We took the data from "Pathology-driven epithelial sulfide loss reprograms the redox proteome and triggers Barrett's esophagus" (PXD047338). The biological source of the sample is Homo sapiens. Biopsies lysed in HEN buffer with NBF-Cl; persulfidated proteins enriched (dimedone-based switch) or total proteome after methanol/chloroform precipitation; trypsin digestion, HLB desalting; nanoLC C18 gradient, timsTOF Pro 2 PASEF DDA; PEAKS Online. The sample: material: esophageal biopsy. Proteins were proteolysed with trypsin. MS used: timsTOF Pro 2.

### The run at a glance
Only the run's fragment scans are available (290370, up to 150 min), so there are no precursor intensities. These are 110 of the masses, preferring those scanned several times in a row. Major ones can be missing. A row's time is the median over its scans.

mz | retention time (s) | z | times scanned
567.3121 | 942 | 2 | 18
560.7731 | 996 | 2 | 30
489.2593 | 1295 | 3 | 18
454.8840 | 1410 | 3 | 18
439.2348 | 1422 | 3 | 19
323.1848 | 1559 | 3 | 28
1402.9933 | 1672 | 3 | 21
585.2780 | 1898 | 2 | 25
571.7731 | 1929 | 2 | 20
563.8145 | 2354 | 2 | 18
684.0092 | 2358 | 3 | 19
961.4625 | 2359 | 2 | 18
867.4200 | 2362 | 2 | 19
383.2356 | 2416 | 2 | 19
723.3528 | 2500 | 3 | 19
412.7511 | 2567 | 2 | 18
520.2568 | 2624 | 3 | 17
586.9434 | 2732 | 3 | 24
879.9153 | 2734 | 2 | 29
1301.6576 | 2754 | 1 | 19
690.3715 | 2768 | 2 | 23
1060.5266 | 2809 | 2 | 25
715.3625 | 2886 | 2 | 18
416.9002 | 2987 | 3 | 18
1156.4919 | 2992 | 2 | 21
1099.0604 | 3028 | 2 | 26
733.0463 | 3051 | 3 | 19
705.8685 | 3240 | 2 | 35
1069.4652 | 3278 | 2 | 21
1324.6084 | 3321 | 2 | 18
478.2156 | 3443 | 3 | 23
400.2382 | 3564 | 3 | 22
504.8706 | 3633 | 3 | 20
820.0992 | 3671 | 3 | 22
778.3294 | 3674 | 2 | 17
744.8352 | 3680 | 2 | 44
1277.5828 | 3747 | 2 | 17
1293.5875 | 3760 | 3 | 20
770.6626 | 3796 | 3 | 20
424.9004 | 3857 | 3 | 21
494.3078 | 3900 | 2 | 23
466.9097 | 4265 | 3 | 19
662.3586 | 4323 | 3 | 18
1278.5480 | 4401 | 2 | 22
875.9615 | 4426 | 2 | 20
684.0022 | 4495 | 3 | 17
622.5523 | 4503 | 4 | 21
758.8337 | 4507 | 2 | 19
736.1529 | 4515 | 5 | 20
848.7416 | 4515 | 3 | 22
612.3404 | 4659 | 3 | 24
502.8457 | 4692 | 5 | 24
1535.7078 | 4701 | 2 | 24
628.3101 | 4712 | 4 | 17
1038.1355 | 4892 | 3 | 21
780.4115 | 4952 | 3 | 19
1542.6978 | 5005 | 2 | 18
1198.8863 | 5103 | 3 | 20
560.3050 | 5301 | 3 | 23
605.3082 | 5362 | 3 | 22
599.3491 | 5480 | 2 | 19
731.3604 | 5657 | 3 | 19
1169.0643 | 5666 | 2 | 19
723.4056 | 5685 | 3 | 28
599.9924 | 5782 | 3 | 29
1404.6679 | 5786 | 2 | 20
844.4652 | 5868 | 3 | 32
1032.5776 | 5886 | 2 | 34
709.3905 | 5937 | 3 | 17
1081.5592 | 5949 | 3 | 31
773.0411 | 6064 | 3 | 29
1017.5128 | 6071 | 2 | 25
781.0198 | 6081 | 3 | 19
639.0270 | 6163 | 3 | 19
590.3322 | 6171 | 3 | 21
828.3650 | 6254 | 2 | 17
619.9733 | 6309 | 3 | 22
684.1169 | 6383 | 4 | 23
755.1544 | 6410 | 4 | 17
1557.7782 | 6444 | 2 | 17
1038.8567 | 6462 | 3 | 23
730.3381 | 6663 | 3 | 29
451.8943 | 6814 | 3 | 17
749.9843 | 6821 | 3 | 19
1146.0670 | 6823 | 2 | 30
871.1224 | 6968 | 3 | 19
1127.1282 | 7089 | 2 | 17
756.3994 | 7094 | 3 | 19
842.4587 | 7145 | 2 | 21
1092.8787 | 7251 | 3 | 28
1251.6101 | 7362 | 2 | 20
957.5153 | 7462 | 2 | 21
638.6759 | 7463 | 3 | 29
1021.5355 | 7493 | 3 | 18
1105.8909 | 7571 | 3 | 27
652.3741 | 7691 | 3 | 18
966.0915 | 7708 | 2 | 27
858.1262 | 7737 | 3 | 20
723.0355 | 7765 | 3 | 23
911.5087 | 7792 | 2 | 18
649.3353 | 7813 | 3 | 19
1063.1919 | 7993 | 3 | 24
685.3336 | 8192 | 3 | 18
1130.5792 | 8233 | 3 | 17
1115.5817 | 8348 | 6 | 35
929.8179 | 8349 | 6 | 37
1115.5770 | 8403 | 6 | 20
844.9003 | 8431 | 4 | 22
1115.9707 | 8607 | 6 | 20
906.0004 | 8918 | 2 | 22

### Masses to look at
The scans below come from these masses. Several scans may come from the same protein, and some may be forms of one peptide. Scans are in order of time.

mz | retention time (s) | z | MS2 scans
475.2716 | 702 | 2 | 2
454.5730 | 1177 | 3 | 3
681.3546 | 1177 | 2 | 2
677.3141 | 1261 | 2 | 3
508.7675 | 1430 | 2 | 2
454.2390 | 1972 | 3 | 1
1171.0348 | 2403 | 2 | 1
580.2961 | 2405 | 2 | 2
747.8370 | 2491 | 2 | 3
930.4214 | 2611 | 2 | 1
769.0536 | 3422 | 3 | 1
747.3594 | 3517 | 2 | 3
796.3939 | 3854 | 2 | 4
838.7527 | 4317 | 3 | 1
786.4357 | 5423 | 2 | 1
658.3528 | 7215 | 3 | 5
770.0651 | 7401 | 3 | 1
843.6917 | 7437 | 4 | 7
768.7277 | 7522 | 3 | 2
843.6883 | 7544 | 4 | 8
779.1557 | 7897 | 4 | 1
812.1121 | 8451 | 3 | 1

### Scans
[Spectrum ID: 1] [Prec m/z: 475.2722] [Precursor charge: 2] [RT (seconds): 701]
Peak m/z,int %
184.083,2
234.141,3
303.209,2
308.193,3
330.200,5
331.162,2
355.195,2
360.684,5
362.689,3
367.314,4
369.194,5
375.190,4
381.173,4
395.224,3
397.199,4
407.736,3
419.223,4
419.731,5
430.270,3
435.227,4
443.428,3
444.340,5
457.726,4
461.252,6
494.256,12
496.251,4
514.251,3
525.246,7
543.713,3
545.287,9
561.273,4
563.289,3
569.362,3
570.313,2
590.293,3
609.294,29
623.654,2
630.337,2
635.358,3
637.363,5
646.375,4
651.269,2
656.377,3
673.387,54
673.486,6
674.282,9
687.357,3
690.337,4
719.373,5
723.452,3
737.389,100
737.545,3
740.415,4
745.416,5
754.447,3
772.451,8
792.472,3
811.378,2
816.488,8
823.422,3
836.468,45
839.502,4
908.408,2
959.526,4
Proposed sequence: IVKDLM[Oxidation]SK
Certainty: 99%
Protein: Phosphoglycerate kinase 1 (PGK1, P00558)
Ion assignments:
234.141 → y2
360.684 → y6-NH3²⁺
369.194 → y6²⁺
381.173 → y3
494.256 → y4
545.287 → y5-CH4SO
569.362 → b5
609.294 → y5
673.387 → y6-CH4SO
719.373 → y6-H2O
737.389 → y6
772.451 → y7-CH4SO
836.468 → y7

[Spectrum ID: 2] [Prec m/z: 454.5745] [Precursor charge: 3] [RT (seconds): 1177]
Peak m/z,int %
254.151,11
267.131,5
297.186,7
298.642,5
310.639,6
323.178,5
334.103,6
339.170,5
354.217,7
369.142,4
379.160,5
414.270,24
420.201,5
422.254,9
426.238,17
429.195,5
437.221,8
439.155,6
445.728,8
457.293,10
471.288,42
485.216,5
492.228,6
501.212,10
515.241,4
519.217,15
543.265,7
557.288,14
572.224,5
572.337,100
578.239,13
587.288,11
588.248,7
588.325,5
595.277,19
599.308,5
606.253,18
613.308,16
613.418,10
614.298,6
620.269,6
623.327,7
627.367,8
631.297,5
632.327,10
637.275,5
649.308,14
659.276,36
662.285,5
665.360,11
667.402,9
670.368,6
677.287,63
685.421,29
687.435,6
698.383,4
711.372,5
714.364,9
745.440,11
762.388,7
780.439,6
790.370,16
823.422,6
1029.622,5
Proposed sequence: GEM[Oxidation]KGSAITGPVAK
Certainty: 99%
Protein: Large ribosomal subunit protein uL14 (RPL23, P62829)
Ion assignments:
334.103 → b3
414.270 → y4
422.254 → y9²⁺
471.288 → y5
501.212 → b5-H2O
519.217 → b5
572.337 → y6
588.248 → b6-H2O
588.325 → y12²⁺
599.308 → b13-H2O²⁺
606.253 → b6
659.276 → b7-H2O
667.402 → y7-H2O
677.287 → b7
685.421 → y7
790.370 → b8

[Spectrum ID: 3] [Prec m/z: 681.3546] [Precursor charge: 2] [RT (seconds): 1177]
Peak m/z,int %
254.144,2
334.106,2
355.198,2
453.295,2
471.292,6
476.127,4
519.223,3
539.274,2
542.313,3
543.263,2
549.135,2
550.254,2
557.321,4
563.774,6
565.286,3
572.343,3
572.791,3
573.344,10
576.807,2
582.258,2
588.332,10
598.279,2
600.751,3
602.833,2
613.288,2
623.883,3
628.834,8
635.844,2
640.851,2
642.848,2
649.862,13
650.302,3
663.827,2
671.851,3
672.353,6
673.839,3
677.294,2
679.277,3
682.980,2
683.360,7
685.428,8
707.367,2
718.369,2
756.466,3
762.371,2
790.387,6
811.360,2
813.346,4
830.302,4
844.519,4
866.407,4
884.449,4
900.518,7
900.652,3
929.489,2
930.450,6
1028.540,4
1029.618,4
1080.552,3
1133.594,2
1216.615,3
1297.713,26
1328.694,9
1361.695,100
The same neutral mass as scan 2, in a different charge state and at about the same time. Recurring here: that scan's b3, b5, b7, b8, y5, y6, y7 and y12²⁺.
Proposed sequence: GEM[Oxidation]KGSAITGPVAK
Certainty: 99%
Protein: Large ribosomal subunit protein uL14 (RPL23, P62829)
Ion assignments:
334.106 → b3
471.292 → y5
519.223 → b5
572.343 → y6
572.791 → b12²⁺
588.332 → y12²⁺
672.353 → p-H2O²⁺
677.294 → b7
685.428 → y7
756.466 → y8
790.387 → b8
884.449 → b10-CH4SO
900.518 → y10
930.450 → b10-H2O

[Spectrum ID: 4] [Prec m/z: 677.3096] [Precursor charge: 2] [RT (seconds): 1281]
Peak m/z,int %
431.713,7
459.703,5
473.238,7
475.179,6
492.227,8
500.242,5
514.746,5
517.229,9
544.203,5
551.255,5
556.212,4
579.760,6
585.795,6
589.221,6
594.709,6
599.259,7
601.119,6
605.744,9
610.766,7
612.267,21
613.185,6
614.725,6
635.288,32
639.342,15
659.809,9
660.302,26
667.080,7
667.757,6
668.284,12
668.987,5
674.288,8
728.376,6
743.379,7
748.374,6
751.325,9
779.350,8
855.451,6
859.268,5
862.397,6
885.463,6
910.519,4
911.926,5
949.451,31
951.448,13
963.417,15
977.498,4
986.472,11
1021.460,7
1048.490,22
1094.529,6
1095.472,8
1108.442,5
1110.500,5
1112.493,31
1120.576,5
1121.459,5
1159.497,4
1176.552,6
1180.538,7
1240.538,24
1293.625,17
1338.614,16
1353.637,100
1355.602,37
Proposed sequence: IQM[Dioxidation]SNLM[Oxidation]NQAR
Certainty: 90%
Protein: V-type proton ATPase subunit E 1 (ATP6V1E1, P36543)
Ion assignments:
431.713 → y7²⁺
589.221 → b5-NH3
635.288 → y5
748.374 → y6
949.451 → y8
1240.538 → y10

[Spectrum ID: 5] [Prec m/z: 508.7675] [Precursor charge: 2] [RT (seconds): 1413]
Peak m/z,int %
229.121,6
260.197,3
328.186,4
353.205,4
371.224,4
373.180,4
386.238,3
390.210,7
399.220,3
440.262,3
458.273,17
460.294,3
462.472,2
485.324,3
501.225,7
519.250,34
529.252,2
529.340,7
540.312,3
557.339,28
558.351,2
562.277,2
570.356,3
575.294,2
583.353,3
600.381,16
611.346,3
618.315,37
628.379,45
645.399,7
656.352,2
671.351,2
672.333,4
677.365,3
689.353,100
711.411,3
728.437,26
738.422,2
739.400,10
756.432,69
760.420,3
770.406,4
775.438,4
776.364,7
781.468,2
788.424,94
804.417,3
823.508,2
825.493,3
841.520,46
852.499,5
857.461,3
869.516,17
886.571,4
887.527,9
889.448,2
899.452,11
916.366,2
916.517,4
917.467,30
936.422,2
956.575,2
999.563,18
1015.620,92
Proposed sequence: VEVAVESQR
Certainty: 99%
Protein: GrpE protein homolog 2, mitochondrial (GRPEL2, Q8TAA5)
Ion assignments:
229.121 → b2
328.186 → b3
373.180 → y3-NH3
390.210 → y3
399.220 → b4
519.250 → y4
618.315 → y5
671.351 → y6-H2O
672.333 → y6-NH3
689.353 → y6
770.406 → y7-H2O
788.424 → y7
899.452 → y8-H2O
917.467 → y8

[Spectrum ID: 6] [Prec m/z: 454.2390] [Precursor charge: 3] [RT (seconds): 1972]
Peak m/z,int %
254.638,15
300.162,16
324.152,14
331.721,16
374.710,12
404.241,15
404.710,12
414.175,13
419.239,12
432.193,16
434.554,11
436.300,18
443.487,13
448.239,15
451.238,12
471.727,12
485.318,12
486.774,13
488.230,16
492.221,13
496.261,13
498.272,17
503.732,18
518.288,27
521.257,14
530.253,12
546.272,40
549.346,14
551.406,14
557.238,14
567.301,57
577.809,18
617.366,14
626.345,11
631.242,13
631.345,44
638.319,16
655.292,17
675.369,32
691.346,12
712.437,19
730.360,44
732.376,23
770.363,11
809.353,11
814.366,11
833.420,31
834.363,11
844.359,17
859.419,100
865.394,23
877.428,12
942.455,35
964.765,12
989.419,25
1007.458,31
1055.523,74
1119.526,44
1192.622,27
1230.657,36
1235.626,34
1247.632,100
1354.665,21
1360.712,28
Proposed sequence: LKIM[Oxidation]EYYEKK
Certainty: 90%
Protein: V-type proton ATPase subunit E 1 (ATP6V1E1, P36543) (or a close relative)
Ion assignments:
448.239 → p-H2O³⁺
503.732 → y7²⁺
631.345 → b5
859.419 → y6
942.455 → y7-CH4SO
989.419 → y7-NH3
1119.526 → y8
1247.632 → y9
1360.712 → p

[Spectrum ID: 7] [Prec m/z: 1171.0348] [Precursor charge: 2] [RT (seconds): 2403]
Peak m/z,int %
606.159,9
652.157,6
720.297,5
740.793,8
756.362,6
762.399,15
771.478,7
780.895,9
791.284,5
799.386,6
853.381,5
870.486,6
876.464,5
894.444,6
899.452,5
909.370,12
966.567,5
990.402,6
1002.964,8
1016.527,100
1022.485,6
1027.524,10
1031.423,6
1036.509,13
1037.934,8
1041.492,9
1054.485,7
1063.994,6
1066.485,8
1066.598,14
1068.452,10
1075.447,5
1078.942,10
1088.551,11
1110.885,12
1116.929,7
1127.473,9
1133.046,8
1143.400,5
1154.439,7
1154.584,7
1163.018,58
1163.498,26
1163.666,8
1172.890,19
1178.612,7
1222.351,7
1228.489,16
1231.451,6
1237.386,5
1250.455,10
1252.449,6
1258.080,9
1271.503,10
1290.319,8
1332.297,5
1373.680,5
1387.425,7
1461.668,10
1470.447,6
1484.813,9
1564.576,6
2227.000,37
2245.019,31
Proposed sequence: unidentified

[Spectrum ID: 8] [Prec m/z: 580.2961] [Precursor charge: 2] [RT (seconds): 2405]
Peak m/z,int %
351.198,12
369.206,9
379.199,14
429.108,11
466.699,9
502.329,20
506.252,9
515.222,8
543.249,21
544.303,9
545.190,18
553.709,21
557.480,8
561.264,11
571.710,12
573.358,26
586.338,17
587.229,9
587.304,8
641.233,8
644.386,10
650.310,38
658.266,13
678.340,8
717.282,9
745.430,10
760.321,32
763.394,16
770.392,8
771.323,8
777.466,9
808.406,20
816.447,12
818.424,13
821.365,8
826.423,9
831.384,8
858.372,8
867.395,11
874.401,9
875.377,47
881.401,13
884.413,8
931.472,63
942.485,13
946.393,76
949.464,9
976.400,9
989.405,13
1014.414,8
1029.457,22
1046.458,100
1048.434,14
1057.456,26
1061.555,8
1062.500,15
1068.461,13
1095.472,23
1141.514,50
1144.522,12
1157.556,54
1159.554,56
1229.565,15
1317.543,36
Proposed sequence: LDDNEALIEK
Certainty: 90%
Protein: Signal recognition particle subunit SRP54 (SRP54, P61011)
Ion assignments:
502.329 → y4
573.358 → y5
587.229 → b5
641.233 → b6-NH3
658.266 → b6
816.447 → y7
931.472 → y8

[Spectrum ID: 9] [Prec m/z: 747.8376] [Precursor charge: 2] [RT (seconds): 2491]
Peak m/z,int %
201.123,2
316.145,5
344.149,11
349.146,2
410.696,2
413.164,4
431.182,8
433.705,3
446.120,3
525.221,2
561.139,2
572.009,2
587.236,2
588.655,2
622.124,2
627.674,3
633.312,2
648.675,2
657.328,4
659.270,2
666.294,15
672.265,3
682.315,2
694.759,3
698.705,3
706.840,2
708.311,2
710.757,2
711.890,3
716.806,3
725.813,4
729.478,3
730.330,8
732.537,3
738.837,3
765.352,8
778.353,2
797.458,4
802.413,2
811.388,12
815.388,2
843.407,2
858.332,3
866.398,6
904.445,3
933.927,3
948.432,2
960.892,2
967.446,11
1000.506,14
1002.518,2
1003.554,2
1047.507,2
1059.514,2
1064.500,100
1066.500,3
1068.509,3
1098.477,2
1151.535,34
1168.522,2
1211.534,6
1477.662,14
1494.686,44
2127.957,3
Proposed sequence: N[Deamidated]DLSPTTVM[Oxidation]SEGAR
Certainty: 90%
Protein: Flavin reductase (NADPH) (BLVRB, P30043)
Ion assignments:
201.123 → internal LS
316.145 → a3
344.149 → b3
413.164 → b4-H2O
431.182 → b4
433.705 → y8²⁺
666.294 → y6
730.330 → b7
738.837 → p-H2O²⁺
765.352 → y7
811.388 → b8-H2O
866.398 → y8
967.446 → y9
1000.506 → y10-CH4SO
1064.500 → y10
1151.535 → y11

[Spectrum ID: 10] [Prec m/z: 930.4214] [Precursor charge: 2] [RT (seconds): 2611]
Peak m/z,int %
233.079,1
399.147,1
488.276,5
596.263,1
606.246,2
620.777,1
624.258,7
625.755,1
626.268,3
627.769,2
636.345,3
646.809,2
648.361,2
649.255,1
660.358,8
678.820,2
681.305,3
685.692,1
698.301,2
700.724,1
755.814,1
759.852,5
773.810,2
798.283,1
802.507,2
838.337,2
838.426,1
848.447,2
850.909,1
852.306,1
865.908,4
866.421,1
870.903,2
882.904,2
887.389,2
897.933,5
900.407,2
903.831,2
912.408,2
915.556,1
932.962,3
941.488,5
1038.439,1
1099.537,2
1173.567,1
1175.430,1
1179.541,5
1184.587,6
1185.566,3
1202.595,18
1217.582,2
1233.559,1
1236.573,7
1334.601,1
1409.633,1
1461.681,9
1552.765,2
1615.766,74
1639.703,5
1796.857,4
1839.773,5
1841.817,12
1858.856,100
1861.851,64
Proposed sequence: EDPGPGAGPSM[Oxidation]AETEALSK
Certainty: 90%
Protein: Isoform 3 of Protein HTATIP2 (HTATIP2, Q9BUP3-3)
Ion assignments:
399.147 → b4
596.263 → a7
606.246 → b7-H2O
624.258 → b7
648.361 → y6
759.852 → y16²⁺
848.447 → y8
865.908 → y18²⁺
1179.541 → y11
1236.573 → y12
1461.681 → y15
1615.766 → y17

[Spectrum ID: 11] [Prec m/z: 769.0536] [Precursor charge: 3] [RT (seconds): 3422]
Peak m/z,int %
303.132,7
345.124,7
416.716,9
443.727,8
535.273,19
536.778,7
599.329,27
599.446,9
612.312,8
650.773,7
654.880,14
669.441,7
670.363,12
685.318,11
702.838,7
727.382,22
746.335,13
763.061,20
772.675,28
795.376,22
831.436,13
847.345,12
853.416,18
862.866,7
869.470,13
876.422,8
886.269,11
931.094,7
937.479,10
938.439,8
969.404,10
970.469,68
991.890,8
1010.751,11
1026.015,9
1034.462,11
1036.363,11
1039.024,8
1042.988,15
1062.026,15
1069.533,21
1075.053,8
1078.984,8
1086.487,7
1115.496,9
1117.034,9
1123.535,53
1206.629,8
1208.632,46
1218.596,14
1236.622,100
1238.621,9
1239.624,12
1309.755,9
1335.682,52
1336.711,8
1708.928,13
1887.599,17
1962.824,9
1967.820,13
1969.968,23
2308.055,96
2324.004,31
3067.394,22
Proposed sequence: ESRPAEVPAEGLVN[Deamidated]GAGAPGGGGVR
Certainty: 85%
Protein: EH domain-binding protein 1-like protein 1 (EHBP1L1, Q8N3D4)
Ion assignments:
535.273 → y13²⁺
599.329 → y7
670.363 → y8
727.382 → y9
763.061 → p-H2O³⁺
937.479 → b9
970.469 → y12
1069.533 → y13
1123.535 → b11
1208.632 → a12
1218.596 → b12-H2O
1236.622 → b12
1239.624 → y15
1335.682 → b13

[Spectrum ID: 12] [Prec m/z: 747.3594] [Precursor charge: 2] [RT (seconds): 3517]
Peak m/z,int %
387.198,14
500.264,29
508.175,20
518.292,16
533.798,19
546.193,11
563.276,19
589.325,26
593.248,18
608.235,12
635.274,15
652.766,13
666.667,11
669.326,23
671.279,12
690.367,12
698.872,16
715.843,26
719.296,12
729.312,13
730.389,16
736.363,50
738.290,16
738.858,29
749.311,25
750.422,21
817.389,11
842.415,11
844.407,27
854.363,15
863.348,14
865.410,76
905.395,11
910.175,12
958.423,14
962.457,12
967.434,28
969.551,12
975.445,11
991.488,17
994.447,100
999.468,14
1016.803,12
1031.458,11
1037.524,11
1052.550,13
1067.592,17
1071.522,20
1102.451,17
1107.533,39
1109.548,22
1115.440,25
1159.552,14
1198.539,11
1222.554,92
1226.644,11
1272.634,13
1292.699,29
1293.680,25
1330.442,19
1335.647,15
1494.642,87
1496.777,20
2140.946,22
Proposed sequence: SAIDLEEM[Oxidation]ASGLNK
Certainty: 99%
Protein: Signal recognition particle subunit SRP54 (SRP54, P61011)
Ion assignments:
500.264 → b5
518.292 → y5
589.325 → y6
736.363 → y7
738.858 → p-NH3²⁺
865.410 → y8
905.395 → b8
958.423 → b9-H2O
994.447 → y9
1102.451 → b11-H2O
1107.533 → y10
1222.554 → y11
1335.647 → y12

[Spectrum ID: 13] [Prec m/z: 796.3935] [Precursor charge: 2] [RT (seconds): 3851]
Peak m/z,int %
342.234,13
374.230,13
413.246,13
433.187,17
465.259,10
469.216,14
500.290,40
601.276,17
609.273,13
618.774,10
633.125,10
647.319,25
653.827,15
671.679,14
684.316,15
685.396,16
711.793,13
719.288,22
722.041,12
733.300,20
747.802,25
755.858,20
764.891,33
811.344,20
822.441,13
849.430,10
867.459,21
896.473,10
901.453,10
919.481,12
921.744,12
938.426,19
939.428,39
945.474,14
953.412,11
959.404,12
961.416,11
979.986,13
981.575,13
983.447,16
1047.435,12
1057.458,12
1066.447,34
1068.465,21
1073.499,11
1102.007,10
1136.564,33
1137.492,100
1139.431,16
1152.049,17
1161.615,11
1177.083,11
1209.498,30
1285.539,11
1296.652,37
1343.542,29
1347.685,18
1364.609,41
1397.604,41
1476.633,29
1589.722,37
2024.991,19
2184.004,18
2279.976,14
Proposed sequence: LDLIAQQM[Dioxidation]M[Oxidation]PEVR
Certainty: 25%
Protein: V-type proton ATPase subunit E 1 (ATP6V1E1, P36543), if the peptide is right
Ion assignments:
500.290 → y4
647.319 → y5
945.474 → b8
1066.447 → y8
1073.499 → y9-CH4SO
1137.492 → y9

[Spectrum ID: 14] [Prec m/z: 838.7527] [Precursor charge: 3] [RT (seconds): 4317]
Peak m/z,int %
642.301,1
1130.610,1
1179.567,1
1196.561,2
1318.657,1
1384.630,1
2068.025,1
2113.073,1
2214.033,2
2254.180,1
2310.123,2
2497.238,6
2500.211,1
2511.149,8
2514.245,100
Proposed sequence: WNTEDKVSHVSTGGGASLELLEGK
Certainty: 60%
Protein: Phosphoglycerate kinase 1 (PGK1, P00558) (or a close relative), if the peptide is right
Ion assignments:
642.301 → b11²⁺
1130.610 → y12
1196.561 → b10
1318.657 → y14
1384.630 → b12
2113.073 → y21
2310.123 → y23-H2O
2514.245 → p

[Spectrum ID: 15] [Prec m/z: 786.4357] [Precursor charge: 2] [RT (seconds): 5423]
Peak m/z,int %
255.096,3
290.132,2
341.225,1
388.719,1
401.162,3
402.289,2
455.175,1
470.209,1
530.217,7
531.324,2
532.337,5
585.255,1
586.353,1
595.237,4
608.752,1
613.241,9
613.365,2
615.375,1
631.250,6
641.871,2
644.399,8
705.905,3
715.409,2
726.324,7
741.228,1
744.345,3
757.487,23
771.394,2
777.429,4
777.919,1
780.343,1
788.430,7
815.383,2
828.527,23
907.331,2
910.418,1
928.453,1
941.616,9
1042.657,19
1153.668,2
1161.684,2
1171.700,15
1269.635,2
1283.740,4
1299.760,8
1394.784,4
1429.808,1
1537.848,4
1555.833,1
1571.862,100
Proposed sequence: [Acetyl]-TEQETLALLEVKR
Certainty: 99%
Protein: Transmembrane protein 79 (TMEM79, Q9BSE2)
Ion assignments:
255.096 → b2-H2O
401.162 → b3
402.289 → y3
530.217 → b4
531.324 → y4
586.353 → y10²⁺
613.241 → b5-H2O
631.250 → b5
641.871 → y11-NH3²⁺
644.399 → y5
705.905 → y12-H2O²⁺
726.324 → b6-H2O
744.345 → b6
757.487 → y6
777.429 → p-H2O²⁺
777.919 → p-NH3²⁺
815.383 → b7
828.527 → y7
928.453 → b8
941.616 → y8
1042.657 → y9
1171.700 → y10
1269.635 → b11
1299.760 → y11
1571.862 → p

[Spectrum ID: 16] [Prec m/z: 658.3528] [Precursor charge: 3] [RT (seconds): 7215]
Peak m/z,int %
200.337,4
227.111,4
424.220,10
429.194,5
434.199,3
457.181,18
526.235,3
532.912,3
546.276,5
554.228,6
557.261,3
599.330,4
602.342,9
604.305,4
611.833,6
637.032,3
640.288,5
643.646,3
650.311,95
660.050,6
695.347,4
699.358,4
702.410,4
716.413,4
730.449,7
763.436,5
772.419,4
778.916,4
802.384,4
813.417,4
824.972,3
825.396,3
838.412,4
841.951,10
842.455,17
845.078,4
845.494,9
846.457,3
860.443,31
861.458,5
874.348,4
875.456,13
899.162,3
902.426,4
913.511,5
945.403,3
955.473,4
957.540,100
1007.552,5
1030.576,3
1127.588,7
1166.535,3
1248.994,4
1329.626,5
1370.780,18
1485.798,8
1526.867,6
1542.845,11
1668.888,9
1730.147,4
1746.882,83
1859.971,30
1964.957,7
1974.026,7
Proposed sequence: LLGM[Oxidation]GDIEGLIDKVNELK
Certainty: 90%
Protein: Signal recognition particle subunit SRP54 (SRP54, P61011)
Ion assignments:
602.342 → y5
730.449 → y6
902.426 → b9
1370.780 → y12
1485.798 → y13
1542.845 → y14
1746.882 → y16
1859.971 → y17

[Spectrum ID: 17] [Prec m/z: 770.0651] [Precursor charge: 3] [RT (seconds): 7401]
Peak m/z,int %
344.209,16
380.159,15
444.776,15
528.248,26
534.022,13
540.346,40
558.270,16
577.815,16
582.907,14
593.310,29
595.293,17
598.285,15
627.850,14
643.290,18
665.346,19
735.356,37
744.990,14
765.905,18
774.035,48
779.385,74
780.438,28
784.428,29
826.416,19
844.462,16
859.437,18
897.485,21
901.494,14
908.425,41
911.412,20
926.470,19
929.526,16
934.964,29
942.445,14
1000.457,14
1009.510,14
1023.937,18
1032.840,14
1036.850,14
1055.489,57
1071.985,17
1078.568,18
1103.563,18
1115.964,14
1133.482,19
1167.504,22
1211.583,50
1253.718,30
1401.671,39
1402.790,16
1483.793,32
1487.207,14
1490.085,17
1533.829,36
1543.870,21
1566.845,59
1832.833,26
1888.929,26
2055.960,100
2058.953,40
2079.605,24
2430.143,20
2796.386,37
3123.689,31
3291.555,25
Proposed sequence: AKQIVW[Trp->Kynurenin]NGPVGVFEWEAFAR
Certainty: 40%
Protein: Phosphoglycerate kinase 1 (PGK1, P00558), if the peptide is right
Ion assignments:
528.248 → y8²⁺
540.346 → b5
577.815 → b11²⁺
593.310 → y5
779.385 → y6
844.462 → b7
901.494 → b8
908.425 → y7
1055.489 → y8
1211.583 → y10
1253.718 → b12

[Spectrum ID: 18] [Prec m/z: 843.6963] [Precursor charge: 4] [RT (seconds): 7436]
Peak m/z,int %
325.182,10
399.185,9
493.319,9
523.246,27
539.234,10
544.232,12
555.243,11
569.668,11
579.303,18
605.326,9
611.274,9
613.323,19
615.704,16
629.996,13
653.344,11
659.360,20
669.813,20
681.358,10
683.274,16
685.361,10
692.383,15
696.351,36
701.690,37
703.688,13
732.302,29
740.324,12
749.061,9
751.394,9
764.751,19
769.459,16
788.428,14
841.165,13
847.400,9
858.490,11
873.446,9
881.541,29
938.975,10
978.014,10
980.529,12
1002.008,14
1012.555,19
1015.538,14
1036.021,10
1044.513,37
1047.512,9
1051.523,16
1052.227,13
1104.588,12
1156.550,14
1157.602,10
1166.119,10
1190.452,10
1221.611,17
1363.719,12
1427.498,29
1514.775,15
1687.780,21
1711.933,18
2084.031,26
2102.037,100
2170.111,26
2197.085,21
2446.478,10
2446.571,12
Proposed sequence: VADKIQLINNM[Dioxidation]LDKVNEMIIGGGM[Oxidation]AFTFLK
Certainty: 25%
Other candidates: VADKIQLINNMLDKVNEM[Dioxidation]IIGGGM[Oxidation]AFTFLK - 10%
The fragments leave the site open.
Protein: Phosphoglycerate kinase 1 (PGK1, P00558), if the peptide is right
Ion assignments for the first candidate:
579.303 → y11²⁺
873.446 → y7
881.541 → b8
1044.513 → y10
1051.523 → b18²⁺
1157.602 → y11
1221.611 → b22²⁺
2084.031 → b18-H2O
2102.037 → b18
2197.085 → b19-H2O

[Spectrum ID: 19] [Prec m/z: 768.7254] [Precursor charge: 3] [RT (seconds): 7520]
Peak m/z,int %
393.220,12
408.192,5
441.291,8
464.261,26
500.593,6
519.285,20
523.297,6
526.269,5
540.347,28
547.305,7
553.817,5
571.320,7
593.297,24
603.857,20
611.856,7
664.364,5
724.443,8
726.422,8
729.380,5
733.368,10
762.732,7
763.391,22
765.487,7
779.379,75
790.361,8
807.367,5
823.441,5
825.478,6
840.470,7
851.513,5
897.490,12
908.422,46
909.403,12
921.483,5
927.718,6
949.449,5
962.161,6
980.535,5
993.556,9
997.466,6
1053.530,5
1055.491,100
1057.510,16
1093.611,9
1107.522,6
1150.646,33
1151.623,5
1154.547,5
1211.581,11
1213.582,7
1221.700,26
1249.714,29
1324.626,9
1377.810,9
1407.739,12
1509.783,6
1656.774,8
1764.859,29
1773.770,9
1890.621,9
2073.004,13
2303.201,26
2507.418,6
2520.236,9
Proposed sequence: AKQIVWNGPVGVFEWEAFAR
Certainty: 90%
Protein: Phosphoglycerate kinase 1 (PGK1, P00558)
Ion assignments:
393.220 → y3
464.261 → y4
540.347 → b5
547.305 → b10²⁺
593.297 → y5
726.422 → b6
762.732 → p-H2O³⁺
779.379 → y6
823.441 → b7-NH3
840.470 → b7
897.490 → b8
908.422 → y7
1055.491 → y8
1093.611 → b10
1150.646 → b11
1154.547 → y9
1211.581 → y10
1221.700 → a12
1249.714 → b12
1764.859 → y15

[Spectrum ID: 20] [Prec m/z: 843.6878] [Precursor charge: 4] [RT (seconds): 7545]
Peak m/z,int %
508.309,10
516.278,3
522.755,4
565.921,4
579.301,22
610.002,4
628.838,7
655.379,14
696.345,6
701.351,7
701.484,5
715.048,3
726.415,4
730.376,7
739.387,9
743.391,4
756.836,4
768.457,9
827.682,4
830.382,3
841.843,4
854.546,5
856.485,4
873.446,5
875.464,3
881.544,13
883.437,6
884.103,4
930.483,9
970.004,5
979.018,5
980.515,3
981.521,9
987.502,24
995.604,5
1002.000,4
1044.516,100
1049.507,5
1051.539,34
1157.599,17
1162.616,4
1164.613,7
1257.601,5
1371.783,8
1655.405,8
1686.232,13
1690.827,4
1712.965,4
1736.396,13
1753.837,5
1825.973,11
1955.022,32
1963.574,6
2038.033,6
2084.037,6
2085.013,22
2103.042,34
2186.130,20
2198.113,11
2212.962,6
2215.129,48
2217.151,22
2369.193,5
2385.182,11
Proposed sequence: VADKIQLINNM[Dioxidation]LDKVNEMIIGGGM[Oxidation]AFTFLK
Certainty: 25%
Other candidates: VADKIQLINNMLDKVNEM[Dioxidation]IIGGGM[Oxidation]AFTFLK - 15%
The fragments leave the site open.
Protein: Phosphoglycerate kinase 1 (PGK1, P00558), if the peptide is right
Ion assignments for the first candidate:
508.309 → y4
522.755 → y10²⁺
579.301 → y11²⁺
655.379 → b6
701.351 → b18³⁺
726.415 → y6
768.457 → b7
827.682 → p-CH4SO⁴⁺
873.446 → y7
881.544 → b8
930.483 → y8
980.515 → y10-CH4SO
987.502 → y9
1044.516 → y10
1051.539 → b18²⁺
1157.599 → y11
1164.613 → b20²⁺
2084.037 → b18-H2O
2085.013 → b18-NH3
2198.113 → b19-NH3
2215.129 → b19

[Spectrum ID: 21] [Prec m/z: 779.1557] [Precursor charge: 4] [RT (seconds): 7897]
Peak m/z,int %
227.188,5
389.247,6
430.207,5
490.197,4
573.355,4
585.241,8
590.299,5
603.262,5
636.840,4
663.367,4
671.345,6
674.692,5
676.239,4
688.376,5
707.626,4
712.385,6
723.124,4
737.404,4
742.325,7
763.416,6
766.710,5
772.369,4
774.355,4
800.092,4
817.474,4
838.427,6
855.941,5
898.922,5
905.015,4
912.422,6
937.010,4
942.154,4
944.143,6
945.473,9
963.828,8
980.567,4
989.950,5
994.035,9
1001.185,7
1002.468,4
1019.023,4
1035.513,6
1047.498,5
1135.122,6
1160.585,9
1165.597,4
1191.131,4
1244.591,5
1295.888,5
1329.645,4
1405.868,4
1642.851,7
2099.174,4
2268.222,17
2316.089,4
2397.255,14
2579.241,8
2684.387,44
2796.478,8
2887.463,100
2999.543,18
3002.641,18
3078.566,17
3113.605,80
Proposed sequence: LLGM[Oxidation]GDIEGLIDKVNELKLDDNEALIEK
Certainty: 60%
Protein: Signal recognition particle subunit SRP54 (SRP54, P61011), if the peptide is right
Ion assignments:
389.247 → y3
573.355 → y5
800.092 → y21³⁺
838.427 → b9-CH4SO
944.143 → y25³⁺
1135.122 → y20²⁺
1191.131 → y21-NH3²⁺
2887.463 → y26
3113.605 → p

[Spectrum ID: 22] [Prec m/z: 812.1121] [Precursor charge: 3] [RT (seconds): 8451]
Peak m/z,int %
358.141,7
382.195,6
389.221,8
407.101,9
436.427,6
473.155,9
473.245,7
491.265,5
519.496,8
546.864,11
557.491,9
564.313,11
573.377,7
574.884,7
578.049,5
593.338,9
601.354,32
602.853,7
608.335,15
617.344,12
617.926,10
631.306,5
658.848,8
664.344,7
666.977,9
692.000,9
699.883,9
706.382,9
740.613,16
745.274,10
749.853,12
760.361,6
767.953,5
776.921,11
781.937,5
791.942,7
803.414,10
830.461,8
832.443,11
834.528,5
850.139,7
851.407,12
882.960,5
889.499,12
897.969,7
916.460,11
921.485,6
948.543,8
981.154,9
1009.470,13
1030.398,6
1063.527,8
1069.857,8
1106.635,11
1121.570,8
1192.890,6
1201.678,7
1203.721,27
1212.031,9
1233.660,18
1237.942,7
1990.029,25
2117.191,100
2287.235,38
Proposed sequence: FGLPSPDHVLGLPVGNYVQLLAK
Certainty: 60%
Protein: NADH-cytochrome b5 reductase 2 (CYB5R2, Q6BCY4), if the peptide is right
Ion assignments:
601.354 → y11²⁺
608.335 → b12-H2O²⁺
617.344 → b12²⁺
706.382 → b14-H2O²⁺
851.407 → b8
948.543 → y8
1106.635 → y21-H2O²⁺
1201.678 → y11
1233.660 → b12
2117.191 → y20

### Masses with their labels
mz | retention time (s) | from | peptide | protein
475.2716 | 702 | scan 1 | IVKDLM[Oxidation]SK | PGK1
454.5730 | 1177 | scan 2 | GEM[Oxidation]KGSAITGPVAK | RPL23
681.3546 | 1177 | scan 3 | GEM[Oxidation]KGSAITGPVAK | RPL23
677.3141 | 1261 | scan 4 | IQM[Dioxidation]SNLM[Oxidation]NQAR | ATP6V1E1
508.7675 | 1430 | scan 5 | VEVAVESQR | GRPEL2
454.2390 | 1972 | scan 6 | LKIM[Oxidation]EYYEKK | ATP6V1E1 (or a close relative)
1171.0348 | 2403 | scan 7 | unknown | -
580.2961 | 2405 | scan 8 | LDDNEALIEK | SRP54
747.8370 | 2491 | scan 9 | N[Deamidated]DLSPTTVM[Oxidation]SEGAR | BLVRB
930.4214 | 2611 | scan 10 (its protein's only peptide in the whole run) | EDPGPGAGPSM[Oxidation]AETEALSK | HTATIP2 (rests on one peptide)
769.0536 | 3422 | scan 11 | ESRPAEVPAEGLVN[Deamidated]GAGAPGGGGVR | EHBP1L1
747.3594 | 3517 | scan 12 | SAIDLEEM[Oxidation]ASGLNK | SRP54
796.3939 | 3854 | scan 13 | LDLIAQQM[Dioxidation]M[Oxidation]PEVR (only a guess) | ATP6V1E1, if the peptide is right
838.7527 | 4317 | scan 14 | WNTEDKVSHVSTGGGASLELLEGK (uncertain) | PGK1 (or a close relative), if the peptide is right
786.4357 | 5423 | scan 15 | [Acetyl]-TEQETLALLEVKR | TMEM79
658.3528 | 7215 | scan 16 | LLGM[Oxidation]GDIEGLIDKVNELK | SRP54
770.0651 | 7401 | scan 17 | AKQIVW[Trp->Kynurenin]NGPVGVFEWEAFAR (only a guess) | PGK1, if the peptide is right
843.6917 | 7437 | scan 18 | VADKIQLINNM[Dioxidation]LDKVNEMIIGGGM[Oxidation]AFTFLK (only a guess) | PGK1, if the peptide is right
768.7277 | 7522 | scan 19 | AKQIVWNGPVGVFEWEAFAR | PGK1
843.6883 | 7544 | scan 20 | VADKIQLINNM[Dioxidation]LDKVNEMIIGGGM[Oxidation]AFTFLK (only a guess) | PGK1, if the peptide is right
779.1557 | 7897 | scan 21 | LLGM[Oxidation]GDIEGLIDKVNELKLDDNEALIEK (uncertain) | SRP54, if the peptide is right
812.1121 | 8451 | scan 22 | FGLPSPDHVLGLPVGNYVQLLAK (uncertain) | CYB5R2, if the peptide is right

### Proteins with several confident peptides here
- Scans 1 and 19: 2 peptides of Phosphoglycerate kinase 1 (PGK1, P00558). These scans cover residues 265-272 and 331-350 of its 417 residues. Scans 14, 17, 18 and 20 may belong here too.
- Scans 4 and 6: 2 peptides of V-type proton ATPase subunit E 1 (ATP6V1E1, P36543). These scans cover residues 51-60 and 70-80 of its 226 residues. 1 of the peptides could also come from a close relative. Scan 13 may belong here too.
- Scans 8, 12 and 16: 3 peptides of Signal recognition particle subunit SRP54 (SRP54, P61011). These scans cover residues 58-71 and 294-321 of its 504 residues. Scan 21 may belong here too.